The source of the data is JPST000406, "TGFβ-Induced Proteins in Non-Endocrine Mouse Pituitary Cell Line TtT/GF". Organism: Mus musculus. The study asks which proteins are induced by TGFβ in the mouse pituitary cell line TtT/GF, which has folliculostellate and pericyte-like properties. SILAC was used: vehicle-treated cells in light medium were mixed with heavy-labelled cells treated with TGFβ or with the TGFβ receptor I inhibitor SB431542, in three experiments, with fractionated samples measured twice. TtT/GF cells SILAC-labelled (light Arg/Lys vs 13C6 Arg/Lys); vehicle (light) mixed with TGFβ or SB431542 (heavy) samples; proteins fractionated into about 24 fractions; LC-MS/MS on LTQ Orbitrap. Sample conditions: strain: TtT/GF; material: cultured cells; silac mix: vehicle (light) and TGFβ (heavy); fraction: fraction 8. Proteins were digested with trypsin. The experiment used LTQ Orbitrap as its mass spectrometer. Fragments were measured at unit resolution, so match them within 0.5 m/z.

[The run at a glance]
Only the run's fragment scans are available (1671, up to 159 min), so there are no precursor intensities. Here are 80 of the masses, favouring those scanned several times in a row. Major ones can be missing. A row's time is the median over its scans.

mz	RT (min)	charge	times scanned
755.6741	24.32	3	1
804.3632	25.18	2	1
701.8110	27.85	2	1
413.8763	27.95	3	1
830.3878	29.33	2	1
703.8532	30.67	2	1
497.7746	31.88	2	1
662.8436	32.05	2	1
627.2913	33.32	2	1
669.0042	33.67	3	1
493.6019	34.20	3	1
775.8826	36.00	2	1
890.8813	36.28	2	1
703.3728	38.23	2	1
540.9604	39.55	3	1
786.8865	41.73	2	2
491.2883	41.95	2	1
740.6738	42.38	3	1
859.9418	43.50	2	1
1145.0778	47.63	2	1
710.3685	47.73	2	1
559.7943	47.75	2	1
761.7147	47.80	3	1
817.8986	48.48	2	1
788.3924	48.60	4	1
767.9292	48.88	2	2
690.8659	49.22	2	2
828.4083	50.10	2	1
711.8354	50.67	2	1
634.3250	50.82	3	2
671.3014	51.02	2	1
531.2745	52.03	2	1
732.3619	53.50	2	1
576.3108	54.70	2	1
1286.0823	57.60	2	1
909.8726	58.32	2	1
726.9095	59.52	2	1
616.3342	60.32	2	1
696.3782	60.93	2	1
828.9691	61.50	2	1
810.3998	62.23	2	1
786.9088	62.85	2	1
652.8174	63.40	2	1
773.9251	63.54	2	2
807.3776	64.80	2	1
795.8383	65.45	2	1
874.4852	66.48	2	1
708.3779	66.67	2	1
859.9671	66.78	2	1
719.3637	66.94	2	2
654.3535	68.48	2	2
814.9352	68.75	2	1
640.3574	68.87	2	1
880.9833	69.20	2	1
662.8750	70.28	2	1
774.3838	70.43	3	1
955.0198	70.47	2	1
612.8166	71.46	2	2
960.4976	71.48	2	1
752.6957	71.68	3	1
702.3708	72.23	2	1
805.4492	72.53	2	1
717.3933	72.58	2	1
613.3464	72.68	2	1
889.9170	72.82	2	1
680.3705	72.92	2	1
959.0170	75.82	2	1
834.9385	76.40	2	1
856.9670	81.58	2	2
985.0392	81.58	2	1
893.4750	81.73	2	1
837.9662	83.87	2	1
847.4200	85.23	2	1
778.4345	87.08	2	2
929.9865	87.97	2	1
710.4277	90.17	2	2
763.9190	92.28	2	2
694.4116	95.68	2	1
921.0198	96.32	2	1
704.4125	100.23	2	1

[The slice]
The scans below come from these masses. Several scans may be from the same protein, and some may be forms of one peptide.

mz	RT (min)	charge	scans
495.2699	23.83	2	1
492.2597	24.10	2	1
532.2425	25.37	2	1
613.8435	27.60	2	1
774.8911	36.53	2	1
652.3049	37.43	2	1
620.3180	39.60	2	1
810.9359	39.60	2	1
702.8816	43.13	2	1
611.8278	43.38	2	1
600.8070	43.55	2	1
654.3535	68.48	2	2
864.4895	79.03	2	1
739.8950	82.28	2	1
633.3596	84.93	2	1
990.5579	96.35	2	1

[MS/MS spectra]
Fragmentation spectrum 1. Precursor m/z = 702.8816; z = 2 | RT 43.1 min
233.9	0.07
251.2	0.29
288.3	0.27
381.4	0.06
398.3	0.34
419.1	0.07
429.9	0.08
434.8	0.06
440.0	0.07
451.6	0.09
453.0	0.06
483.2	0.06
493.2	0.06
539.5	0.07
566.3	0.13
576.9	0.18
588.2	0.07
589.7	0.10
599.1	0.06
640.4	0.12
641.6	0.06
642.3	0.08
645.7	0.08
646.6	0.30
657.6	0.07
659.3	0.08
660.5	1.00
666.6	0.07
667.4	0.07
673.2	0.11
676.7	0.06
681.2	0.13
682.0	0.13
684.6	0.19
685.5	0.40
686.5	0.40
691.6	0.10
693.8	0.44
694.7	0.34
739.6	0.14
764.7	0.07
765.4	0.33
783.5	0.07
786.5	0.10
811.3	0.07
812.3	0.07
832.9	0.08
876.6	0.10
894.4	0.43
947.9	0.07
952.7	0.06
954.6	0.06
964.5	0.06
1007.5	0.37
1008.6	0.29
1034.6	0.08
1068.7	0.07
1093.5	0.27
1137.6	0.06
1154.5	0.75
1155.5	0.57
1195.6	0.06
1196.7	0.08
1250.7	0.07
Peak annotations: {"b2": 251.2, "b3": 398.3, "a4": 483.2, "b4-H2O": 493.2, "y5": 566.3, "b5": 640.4, "b5+i": 641.6, "y11^2": 646.6, "prec-H2O^2": 693.8, "y7": 765.4, "a7": 811.3, "y8": 894.4, "y9": 1007.5, "y9+i": 1008.6, "y10-NH3": 1137.6, "y10": 1154.5, "y10+i": 1155.5, "b10": 1195.6}
Possible sequences:
* IHFIEAQDLQGK[+6.0201] 99%

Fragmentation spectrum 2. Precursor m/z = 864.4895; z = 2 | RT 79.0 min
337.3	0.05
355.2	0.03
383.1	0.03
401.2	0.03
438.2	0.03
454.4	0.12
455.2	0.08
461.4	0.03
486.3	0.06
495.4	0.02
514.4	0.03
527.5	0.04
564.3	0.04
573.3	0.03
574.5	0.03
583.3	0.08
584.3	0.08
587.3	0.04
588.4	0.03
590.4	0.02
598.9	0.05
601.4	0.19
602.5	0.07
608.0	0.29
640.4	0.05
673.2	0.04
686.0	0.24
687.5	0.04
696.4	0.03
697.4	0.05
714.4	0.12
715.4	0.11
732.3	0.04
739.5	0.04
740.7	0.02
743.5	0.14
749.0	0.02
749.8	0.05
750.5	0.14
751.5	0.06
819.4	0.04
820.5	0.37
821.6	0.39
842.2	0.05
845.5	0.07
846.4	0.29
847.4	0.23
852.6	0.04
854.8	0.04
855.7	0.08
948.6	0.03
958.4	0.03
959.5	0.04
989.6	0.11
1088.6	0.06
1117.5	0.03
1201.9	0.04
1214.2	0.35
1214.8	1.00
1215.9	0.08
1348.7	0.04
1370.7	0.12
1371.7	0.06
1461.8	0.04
Peak annotations: {"a5": 486.3, "b5": 514.4, "y5": 527.5, "a6": 583.3, "b11^2": 601.4, "y11^2": 608.0, "y6": 640.4, "y13^2": 686.0, "y14^2": 743.5, "y8": 852.6, "prec-H2O^2": 855.7, "y9 or b9": 989.6, "b10": 1088.6, "y11": 1214.8, "y11+i": 1215.9, "b12": 1348.7, "y13": 1370.7, "y13+i": 1371.7, "b13": 1461.8}
Possible sequences:
* IEDGVPQHLVLFLGGK[+6.0201] 99%

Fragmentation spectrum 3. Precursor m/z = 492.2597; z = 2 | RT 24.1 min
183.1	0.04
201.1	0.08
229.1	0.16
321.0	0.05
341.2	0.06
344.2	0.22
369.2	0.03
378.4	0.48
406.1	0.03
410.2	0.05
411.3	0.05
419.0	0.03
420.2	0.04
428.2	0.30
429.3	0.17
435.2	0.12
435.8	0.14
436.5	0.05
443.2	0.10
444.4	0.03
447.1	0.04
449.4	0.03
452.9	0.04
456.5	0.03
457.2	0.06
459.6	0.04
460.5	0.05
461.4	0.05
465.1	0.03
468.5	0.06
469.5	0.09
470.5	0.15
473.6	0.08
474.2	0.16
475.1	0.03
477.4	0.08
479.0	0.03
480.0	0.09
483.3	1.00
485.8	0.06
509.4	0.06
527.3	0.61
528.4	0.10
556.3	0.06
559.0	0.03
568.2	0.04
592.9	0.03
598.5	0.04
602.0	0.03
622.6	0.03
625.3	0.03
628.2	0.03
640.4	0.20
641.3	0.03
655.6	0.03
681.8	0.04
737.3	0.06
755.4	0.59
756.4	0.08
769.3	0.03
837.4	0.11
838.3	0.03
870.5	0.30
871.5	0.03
Peak annotations: {"a2": 201.1, "b2": 229.1, "y3": 341.2, "b3": 344.2, "y7^2": 378.4, "y4-H2O": 410.2, "y4": 428.2, "y8^2": 435.8, "b4": 457.2, "prec-H2O^2": 483.3, "y5-H2O": 509.4, "y5": 527.3, "y5+i": 528.4, "b5": 556.3, "b6-H2O": 625.3, "y6": 640.4, "y6+i": 641.3, "y7-H2O": 737.3, "y7": 755.4, "y7+i": 756.4, "b8": 837.4, "b8+i": 838.3, "y8": 870.5, "y8+i": 871.5}
Possible sequences:
* IDDIVSGHK 99%

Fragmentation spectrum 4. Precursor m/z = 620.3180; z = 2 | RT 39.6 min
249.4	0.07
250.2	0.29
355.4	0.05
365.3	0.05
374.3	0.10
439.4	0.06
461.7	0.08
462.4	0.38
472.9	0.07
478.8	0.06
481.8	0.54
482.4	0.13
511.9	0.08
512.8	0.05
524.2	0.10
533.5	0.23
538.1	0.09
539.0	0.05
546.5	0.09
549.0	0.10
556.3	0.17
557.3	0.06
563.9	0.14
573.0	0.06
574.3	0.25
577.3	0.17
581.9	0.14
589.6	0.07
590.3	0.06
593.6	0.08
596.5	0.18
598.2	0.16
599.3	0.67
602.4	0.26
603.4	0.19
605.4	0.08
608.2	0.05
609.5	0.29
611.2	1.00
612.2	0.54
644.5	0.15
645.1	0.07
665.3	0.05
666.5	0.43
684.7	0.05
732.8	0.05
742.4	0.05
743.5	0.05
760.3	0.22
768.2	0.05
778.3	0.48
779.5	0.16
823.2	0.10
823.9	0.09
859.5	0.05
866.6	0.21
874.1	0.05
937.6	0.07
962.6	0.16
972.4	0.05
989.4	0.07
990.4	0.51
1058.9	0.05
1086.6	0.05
Peak annotations: {"y2": 250.2, "y3": 365.3, "b4": 374.3, "y4": 462.4, "y10^2": 533.5, "b6-H2O": 556.3, "b6": 574.3, "y5": 609.5, "prec-H2O^2": 611.2, "y6": 666.5, "b8-H2O": 760.3, "b8": 778.3, "y8": 866.6, "y9": 937.6, "b10-H2O": 972.4, "b10": 990.4}
Possible sequences:
* SSQASLGFPDPK[+6.0201] 99%

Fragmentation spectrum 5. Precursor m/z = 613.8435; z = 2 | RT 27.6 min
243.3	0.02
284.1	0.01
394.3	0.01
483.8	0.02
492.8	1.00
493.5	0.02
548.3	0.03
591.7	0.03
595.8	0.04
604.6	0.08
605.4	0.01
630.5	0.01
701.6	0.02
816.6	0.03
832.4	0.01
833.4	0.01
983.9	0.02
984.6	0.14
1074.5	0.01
Peak annotations: {"b2": 243.3, "y3": 394.3, "y9^2": 492.8, "y4": 493.5, "y10-H2O^2": 548.3, "y5": 630.5, "y7": 816.6, "b8": 833.4, "y9": 984.6}
Possible sequences:
* IEPADAHVLQK[+6.0201] 99%

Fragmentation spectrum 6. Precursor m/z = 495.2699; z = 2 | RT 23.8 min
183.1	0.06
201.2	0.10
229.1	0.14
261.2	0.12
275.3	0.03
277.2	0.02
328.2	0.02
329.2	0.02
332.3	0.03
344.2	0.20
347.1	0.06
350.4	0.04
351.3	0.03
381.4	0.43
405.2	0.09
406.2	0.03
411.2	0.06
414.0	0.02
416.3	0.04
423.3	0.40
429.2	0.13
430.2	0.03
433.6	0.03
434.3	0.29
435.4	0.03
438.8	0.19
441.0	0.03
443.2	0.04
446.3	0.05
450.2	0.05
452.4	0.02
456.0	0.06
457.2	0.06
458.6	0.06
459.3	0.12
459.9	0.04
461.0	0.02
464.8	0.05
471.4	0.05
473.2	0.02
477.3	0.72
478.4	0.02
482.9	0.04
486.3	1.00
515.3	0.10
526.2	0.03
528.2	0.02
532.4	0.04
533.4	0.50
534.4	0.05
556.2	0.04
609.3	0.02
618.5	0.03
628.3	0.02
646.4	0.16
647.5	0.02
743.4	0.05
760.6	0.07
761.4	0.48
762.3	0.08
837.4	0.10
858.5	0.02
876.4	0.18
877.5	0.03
Compared with scan 3, this peptide measures about 6.02 Da heavier. Recurring here: scan 3's b2, b3, b5 and b8. Shifted by that mass: scan 3's y3 to 347.1, y4 to 434.3, y5 to 533.4, y6 to 646.4, y7 to 761.4.
Peak annotations: {"a2": 201.2, "b2": 229.1, "b3": 344.2, "y3": 347.1, "y7^2": 381.4, "y4-H2O": 416.3, "a4": 429.2, "y4": 434.3, "y4+i": 435.4, "y8^2": 438.8, "prec-H2O^2": 486.3, "y5-H2O": 515.3, "y5": 533.4, "y5+i": 534.4, "b5": 556.2, "y6-H2O": 628.3, "y6": 646.4, "y6+i": 647.5, "y7-H2O": 743.4, "y7": 761.4, "y7+i": 762.3, "b8": 837.4, "y8-H2O": 858.5, "y8": 876.4, "y8+i": 877.5}
Possible sequences:
* IDDIVSGHK[+6.0201] 99%

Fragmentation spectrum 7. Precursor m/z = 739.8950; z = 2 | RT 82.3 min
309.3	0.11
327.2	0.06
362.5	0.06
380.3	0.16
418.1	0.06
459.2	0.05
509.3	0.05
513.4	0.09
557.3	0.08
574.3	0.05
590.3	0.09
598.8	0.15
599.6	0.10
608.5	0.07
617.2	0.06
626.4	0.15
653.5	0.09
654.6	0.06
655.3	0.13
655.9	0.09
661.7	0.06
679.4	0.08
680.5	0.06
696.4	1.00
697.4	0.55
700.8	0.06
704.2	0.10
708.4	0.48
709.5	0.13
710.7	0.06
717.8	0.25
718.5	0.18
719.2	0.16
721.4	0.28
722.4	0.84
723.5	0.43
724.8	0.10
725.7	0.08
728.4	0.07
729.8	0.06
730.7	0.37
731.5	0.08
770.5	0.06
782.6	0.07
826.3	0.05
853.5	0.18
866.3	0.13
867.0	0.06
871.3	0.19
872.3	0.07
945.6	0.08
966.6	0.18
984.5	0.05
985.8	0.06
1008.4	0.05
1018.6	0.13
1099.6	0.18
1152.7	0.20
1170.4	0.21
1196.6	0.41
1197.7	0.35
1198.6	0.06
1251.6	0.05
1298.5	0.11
Peak annotations: {"y2 or b3-H2O": 309.3, "b3": 327.2, "y3": 380.3, "b4": 513.4, "b5-H2O": 608.5, "b5": 626.4, "y5": 653.5, "b6-H2O": 679.4, "prec-H2O^2": 730.7, "b7": 826.3, "y7": 853.5, "y8": 966.6, "b9": 1099.6, "y9": 1152.7, "y10": 1251.6, "b11": 1298.5}
Possible sequences:
* NIVWIAEC[+57.0215]IAQR[+6.0201] 99%

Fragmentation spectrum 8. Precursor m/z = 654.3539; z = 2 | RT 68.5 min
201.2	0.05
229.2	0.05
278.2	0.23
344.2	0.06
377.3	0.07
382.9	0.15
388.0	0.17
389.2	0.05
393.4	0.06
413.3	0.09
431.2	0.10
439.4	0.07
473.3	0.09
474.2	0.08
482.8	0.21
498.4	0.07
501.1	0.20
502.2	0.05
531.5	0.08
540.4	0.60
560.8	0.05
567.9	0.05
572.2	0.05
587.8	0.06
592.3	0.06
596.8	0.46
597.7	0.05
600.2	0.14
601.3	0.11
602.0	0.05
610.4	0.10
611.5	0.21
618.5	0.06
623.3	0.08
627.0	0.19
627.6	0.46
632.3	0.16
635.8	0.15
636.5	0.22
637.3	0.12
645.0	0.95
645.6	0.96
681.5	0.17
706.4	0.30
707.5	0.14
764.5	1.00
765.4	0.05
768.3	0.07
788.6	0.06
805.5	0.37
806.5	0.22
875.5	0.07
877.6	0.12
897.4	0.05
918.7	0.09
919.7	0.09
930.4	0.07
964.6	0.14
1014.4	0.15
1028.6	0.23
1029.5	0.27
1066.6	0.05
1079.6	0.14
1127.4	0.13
Peak annotations: {"a2": 201.2, "b2": 229.2, "b3": 344.2, "y6^2": 382.9, "y3": 393.4, "b4-H2O": 413.3, "b4": 431.2, "y7^2": 439.4, "y8^2": 482.8, "y4": 540.4, "y10^2": 596.8, "y5-NH3": 610.4, "y5": 627.6, "prec-H2O^2": 645.6, "b6": 681.5, "y6": 764.5, "y6+i": 765.4, "b7": 768.3, "y7": 877.6, "b8-H2O": 897.4, "y8": 964.6, "b9": 1014.4, "y9": 1079.6, "b10": 1127.4}
Possible sequences:
* DLDSLHSFVLR[+6.0201] 99%

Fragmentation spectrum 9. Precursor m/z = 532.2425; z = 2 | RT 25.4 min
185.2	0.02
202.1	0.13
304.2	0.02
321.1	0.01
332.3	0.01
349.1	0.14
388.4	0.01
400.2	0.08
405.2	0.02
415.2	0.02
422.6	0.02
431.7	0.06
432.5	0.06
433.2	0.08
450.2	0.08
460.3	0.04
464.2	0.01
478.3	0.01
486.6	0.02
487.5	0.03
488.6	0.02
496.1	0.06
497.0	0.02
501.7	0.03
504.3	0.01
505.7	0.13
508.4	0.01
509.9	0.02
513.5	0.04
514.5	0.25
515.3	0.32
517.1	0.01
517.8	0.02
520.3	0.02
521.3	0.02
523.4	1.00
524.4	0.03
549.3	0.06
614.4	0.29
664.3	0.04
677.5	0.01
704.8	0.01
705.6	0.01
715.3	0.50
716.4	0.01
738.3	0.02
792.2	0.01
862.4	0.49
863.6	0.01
Peak annotations: {"b2": 202.1, "b3": 349.1, "y3": 400.2, "y7^2": 431.7, "b4-NH3": 433.2, "b4": 450.2, "y4": 515.3, "prec-H2O^2": 523.4, "b5": 549.3, "y5": 614.4, "b6": 664.3, "y6": 715.3, "y6+i": 716.4, "y7": 862.4}
Possible sequences:
* NSFTVDC[+57.0215]SK[+6.0201] 99%

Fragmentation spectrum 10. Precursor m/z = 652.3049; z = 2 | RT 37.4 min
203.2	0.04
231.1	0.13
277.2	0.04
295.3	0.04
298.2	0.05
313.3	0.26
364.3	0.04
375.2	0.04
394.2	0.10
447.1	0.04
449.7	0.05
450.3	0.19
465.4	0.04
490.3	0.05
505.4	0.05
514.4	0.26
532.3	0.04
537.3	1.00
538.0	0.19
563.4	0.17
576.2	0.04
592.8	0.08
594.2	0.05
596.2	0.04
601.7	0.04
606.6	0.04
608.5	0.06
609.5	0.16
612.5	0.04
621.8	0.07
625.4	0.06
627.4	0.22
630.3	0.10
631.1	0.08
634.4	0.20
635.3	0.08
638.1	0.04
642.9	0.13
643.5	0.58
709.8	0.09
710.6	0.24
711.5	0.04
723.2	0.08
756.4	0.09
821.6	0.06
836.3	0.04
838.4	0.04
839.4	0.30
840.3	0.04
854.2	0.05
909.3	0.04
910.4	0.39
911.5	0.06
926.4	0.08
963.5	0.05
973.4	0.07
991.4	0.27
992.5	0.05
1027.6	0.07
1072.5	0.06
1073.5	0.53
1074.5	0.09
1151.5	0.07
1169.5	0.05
Peak annotations: {"a2": 203.2, "b2": 231.1, "y2-H2O": 295.3, "y2": 313.3, "b3": 394.2, "y3": 450.3, "b4": 465.4, "y8^2": 537.3, "y4": 563.4, "b5": 594.2, "prec-H2O^2": 643.5, "y5": 710.6, "y5+i": 711.5, "b7-H2O": 836.3, "y6": 839.4, "y6+i": 840.3, "y7": 910.4, "y7+i": 911.5, "a8": 963.5, "b8-H2O": 973.4, "b8": 991.4, "b8+i": 992.5, "y8": 1073.5, "y8+i": 1074.5, "b9": 1151.5}
Possible sequences:
* TEYAEFLHC[+57.0215]K[+6.0201] 99%

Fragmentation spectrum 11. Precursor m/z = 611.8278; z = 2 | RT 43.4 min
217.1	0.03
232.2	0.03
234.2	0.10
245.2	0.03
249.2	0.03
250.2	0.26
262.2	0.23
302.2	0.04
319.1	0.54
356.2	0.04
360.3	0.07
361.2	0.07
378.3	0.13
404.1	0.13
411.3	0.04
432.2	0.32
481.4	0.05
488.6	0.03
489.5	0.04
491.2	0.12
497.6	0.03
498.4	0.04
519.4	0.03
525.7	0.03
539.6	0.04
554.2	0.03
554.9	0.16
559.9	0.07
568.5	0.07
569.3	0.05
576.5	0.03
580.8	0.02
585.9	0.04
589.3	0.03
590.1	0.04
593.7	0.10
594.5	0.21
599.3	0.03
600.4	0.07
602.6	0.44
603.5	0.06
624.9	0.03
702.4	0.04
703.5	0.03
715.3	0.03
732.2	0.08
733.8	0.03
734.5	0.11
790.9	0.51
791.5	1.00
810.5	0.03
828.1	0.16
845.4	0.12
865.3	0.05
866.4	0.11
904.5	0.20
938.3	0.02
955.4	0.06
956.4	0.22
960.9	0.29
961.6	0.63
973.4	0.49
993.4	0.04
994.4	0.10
Peak annotations: {"y2": 232.2, "a2": 234.2, "b2-NH3": 245.2, "b2": 262.2, "y3": 360.3, "b3": 361.2, "y8^2 or b8^2": 432.2, "y10^2": 554.9, "prec-H2O^2": 602.6, "y7 or b7": 734.5, "b8-H2O or y8-NH3": 845.4, "y9": 961.6}
Possible sequences:
* NFVKGSTEKGR 99%

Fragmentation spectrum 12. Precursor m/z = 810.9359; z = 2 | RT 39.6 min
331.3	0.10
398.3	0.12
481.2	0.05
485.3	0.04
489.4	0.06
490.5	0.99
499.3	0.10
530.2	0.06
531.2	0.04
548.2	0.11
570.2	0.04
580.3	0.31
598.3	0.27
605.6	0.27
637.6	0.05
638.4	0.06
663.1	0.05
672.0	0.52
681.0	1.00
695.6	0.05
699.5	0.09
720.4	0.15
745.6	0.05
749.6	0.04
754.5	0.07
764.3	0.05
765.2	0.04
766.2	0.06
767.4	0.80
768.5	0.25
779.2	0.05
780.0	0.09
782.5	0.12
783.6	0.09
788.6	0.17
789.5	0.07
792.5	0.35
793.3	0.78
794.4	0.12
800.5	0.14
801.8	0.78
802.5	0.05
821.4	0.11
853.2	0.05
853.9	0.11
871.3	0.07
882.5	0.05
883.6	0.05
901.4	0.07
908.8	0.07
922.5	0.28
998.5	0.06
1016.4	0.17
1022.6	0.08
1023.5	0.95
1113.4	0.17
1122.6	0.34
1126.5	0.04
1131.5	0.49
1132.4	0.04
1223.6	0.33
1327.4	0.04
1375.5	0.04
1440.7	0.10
Peak annotations: {"b3": 398.3, "b4-H2O": 481.2, "y4": 490.5, "b4": 499.3, "b5-H2O": 580.3, "b5": 598.3, "y12-H2O^2": 672.0, "y12^2": 681.0, "b6": 699.5, "y6": 720.4, "y13^2": 754.5, "b7-H2O": 782.5, "b7": 800.5, "prec-H2O^2": 801.8, "y7": 821.4, "b8": 901.4, "y8": 922.5, "b9-H2O": 998.5, "b9": 1016.4, "y9": 1023.5, "y10": 1122.6, "b10": 1131.5, "b10+i": 1132.4, "y11": 1223.6, "b13": 1440.7}
Possible sequences:
* IFHTVTTTDDPVIR[+6.0201] 99%

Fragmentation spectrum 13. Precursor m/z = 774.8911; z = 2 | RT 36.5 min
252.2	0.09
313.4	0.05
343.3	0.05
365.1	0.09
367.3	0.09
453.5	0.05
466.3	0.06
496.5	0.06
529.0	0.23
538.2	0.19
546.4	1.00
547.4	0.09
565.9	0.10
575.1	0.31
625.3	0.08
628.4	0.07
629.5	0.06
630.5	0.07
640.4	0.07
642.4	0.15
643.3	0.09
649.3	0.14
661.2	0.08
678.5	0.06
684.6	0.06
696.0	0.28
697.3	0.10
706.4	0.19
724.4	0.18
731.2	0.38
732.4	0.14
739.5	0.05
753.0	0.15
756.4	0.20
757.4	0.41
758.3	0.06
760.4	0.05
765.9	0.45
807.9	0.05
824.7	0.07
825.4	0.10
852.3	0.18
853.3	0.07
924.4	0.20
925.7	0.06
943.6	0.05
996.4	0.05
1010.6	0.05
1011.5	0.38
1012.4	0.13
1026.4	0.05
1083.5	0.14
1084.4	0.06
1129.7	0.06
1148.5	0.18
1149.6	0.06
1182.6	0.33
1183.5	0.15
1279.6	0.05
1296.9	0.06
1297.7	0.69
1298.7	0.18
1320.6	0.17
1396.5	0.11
Peak annotations: {"y2": 252.2, "y3": 367.3, "y4": 466.3, "b5": 538.2, "y10-H2O^2": 565.9, "y10^2": 575.1, "b6": 625.3, "b12^2": 649.3, "y12^2": 696.0, "y6": 697.3, "b7-H2O": 706.4, "b7": 724.4, "y13^2": 731.2, "prec-H2O^2": 765.9, "y7": 825.4, "b8": 852.3, "b8+i": 853.3, "y8": 924.4, "y9": 1011.5, "b10": 1083.5, "b10+i": 1084.4, "y10": 1148.5, "y10+i": 1149.6, "b11": 1182.6, "b11+i": 1183.5, "b12-H2O": 1279.6, "b12": 1297.7, "b12+i": 1298.7, "b13": 1396.5}
Possible sequences:
* SALEHSVQC[+57.0215]AVDVK[+6.0201] 99%

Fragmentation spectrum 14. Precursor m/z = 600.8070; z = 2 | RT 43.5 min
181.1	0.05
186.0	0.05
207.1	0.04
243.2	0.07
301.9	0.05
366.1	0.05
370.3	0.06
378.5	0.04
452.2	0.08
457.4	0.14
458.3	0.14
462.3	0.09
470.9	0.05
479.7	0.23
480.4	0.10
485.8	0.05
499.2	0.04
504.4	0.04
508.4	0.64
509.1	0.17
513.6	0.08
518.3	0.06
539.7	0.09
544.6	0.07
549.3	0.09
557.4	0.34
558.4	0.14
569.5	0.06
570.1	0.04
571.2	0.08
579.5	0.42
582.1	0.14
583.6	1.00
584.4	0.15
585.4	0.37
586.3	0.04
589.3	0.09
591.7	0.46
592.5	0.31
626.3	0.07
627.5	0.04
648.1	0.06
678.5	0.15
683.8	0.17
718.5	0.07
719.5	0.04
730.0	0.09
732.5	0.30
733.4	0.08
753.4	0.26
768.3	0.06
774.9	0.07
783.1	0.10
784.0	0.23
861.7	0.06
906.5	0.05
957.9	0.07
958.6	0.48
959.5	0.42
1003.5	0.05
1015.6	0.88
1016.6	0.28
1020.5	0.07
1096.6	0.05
Peak annotations: {"y1": 181.1, "b2": 186.0, "b3": 243.2, "b5-NH3": 452.2, "y3": 457.4, "y7^2": 479.7, "y8^2": 508.4, "y4": 585.4, "y4+i": 586.3, "prec-H2O^2": 591.7, "y5": 732.5, "y5+i": 733.4, "y7": 958.6, "b9-NH3": 1003.5, "y8": 1015.6, "y8+i": 1016.6, "b9": 1020.5}
Possible sequences:
* NAGPEFQYIR[+6.0201] 99%

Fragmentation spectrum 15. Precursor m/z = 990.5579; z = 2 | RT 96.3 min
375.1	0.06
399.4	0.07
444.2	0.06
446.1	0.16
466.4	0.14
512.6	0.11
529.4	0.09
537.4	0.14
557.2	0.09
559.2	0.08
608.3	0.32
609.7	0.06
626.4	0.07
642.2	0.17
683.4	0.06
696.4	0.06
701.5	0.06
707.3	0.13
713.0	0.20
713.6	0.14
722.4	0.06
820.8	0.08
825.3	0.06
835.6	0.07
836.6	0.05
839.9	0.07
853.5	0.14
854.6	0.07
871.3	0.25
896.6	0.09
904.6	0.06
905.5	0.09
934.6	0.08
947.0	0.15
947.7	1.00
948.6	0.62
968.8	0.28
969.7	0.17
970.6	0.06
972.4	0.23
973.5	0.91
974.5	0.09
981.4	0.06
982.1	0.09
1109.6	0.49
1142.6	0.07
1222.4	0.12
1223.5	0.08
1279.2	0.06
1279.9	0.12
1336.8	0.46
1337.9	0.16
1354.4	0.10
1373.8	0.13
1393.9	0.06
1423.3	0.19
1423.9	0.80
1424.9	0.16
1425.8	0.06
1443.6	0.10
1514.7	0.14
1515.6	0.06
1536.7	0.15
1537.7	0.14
Peak annotations: {"b4": 444.2, "y4": 466.4, "a5": 529.4, "y5": 537.4, "b5": 557.2, "y6": 608.3, "b6-H2O": 626.4, "b7-H2O": 683.4, "b7": 701.5, "y7": 707.3, "b9-H2O": 853.5, "b9-H2O+i": 854.6, "b9": 871.3, "y18-H2O^2": 896.6, "y18^2": 905.5, "y11": 1109.6, "b12-H2O": 1142.6, "y13": 1279.9, "y14": 1336.8, "y14+i": 1337.9, "y15": 1423.9, "y15+i": 1424.9, "b15": 1443.6, "b16": 1514.7, "b16+i": 1515.6, "y16": 1536.7, "y16+i": 1537.7}
Possible sequences:
* IGC[+57.0215]LLSGGLDSSLVAASLLK[+6.0201] 99%

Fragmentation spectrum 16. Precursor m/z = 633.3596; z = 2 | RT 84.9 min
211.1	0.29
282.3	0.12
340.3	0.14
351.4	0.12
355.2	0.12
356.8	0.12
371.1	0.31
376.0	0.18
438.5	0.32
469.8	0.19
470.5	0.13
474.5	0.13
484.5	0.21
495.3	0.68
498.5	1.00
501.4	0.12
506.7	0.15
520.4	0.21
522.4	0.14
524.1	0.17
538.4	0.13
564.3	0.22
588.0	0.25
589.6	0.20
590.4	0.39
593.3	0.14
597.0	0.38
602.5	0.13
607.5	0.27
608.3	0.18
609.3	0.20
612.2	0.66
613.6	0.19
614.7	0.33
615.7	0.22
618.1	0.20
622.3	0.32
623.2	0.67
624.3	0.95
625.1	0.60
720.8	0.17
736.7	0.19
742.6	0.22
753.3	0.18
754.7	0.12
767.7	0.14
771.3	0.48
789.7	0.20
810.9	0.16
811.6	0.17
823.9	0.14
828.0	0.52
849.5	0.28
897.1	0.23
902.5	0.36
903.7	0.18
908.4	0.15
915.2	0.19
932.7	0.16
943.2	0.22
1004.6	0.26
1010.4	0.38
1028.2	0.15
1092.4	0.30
Peak annotations: nothing assigned
Possible sequences: unknown

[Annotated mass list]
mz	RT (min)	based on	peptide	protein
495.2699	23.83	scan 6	IDDIVSGHK[+6.0201]	Cct3
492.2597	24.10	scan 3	IDDIVSGHK	Cct3
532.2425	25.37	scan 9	NSFTVDC[+57.0215]SK[+6.0201]	Flnc
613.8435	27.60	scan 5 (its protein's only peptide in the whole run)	IEPADAHVLQK[+6.0201]	Naa50 (rests on one peptide)
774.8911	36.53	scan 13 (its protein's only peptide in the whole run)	SALEHSVQC[+57.0215]AVDVK[+6.0201]	Cat (rests on one peptide)
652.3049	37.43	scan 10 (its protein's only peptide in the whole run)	TEYAEFLHC[+57.0215]K[+6.0201]	Dnm1 (or a close relative) (rests on one peptide)
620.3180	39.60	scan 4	SSQASLGFPDPK[+6.0201]	Nes
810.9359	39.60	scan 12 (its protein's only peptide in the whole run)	IFHTVTTTDDPVIR[+6.0201]	Eif3d (rests on one peptide)
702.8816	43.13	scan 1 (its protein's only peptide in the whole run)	IHFIEAQDLQGK[+6.0201]	Esyt2 (rests on one peptide)
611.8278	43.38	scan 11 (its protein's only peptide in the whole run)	NFVKGSTEKGR	Chaf1a (rests on one peptide)
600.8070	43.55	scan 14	NAGPEFQYIR[+6.0201]	Col6a3
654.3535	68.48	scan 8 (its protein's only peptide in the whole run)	DLDSLHSFVLR[+6.0201]	Txndc5 (rests on one peptide)
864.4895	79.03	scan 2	IEDGVPQHLVLFLGGK[+6.0201]	Col6a3
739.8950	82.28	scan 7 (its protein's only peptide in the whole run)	NIVWIAEC[+57.0215]IAQR[+6.0201]	Atp6v0d1 (rests on one peptide)
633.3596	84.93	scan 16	unlabelled	-
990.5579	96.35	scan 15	IGC[+57.0215]LLSGGLDSSLVAASLLK[+6.0201]	Asns

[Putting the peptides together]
- Scans 2 and 14: 2 peptides of Collagen alpha-3(VI) chain (Col6a3, E9PWQ3). These scans cover residues 1240-1249 and 1533-1548 of its 3284 residues.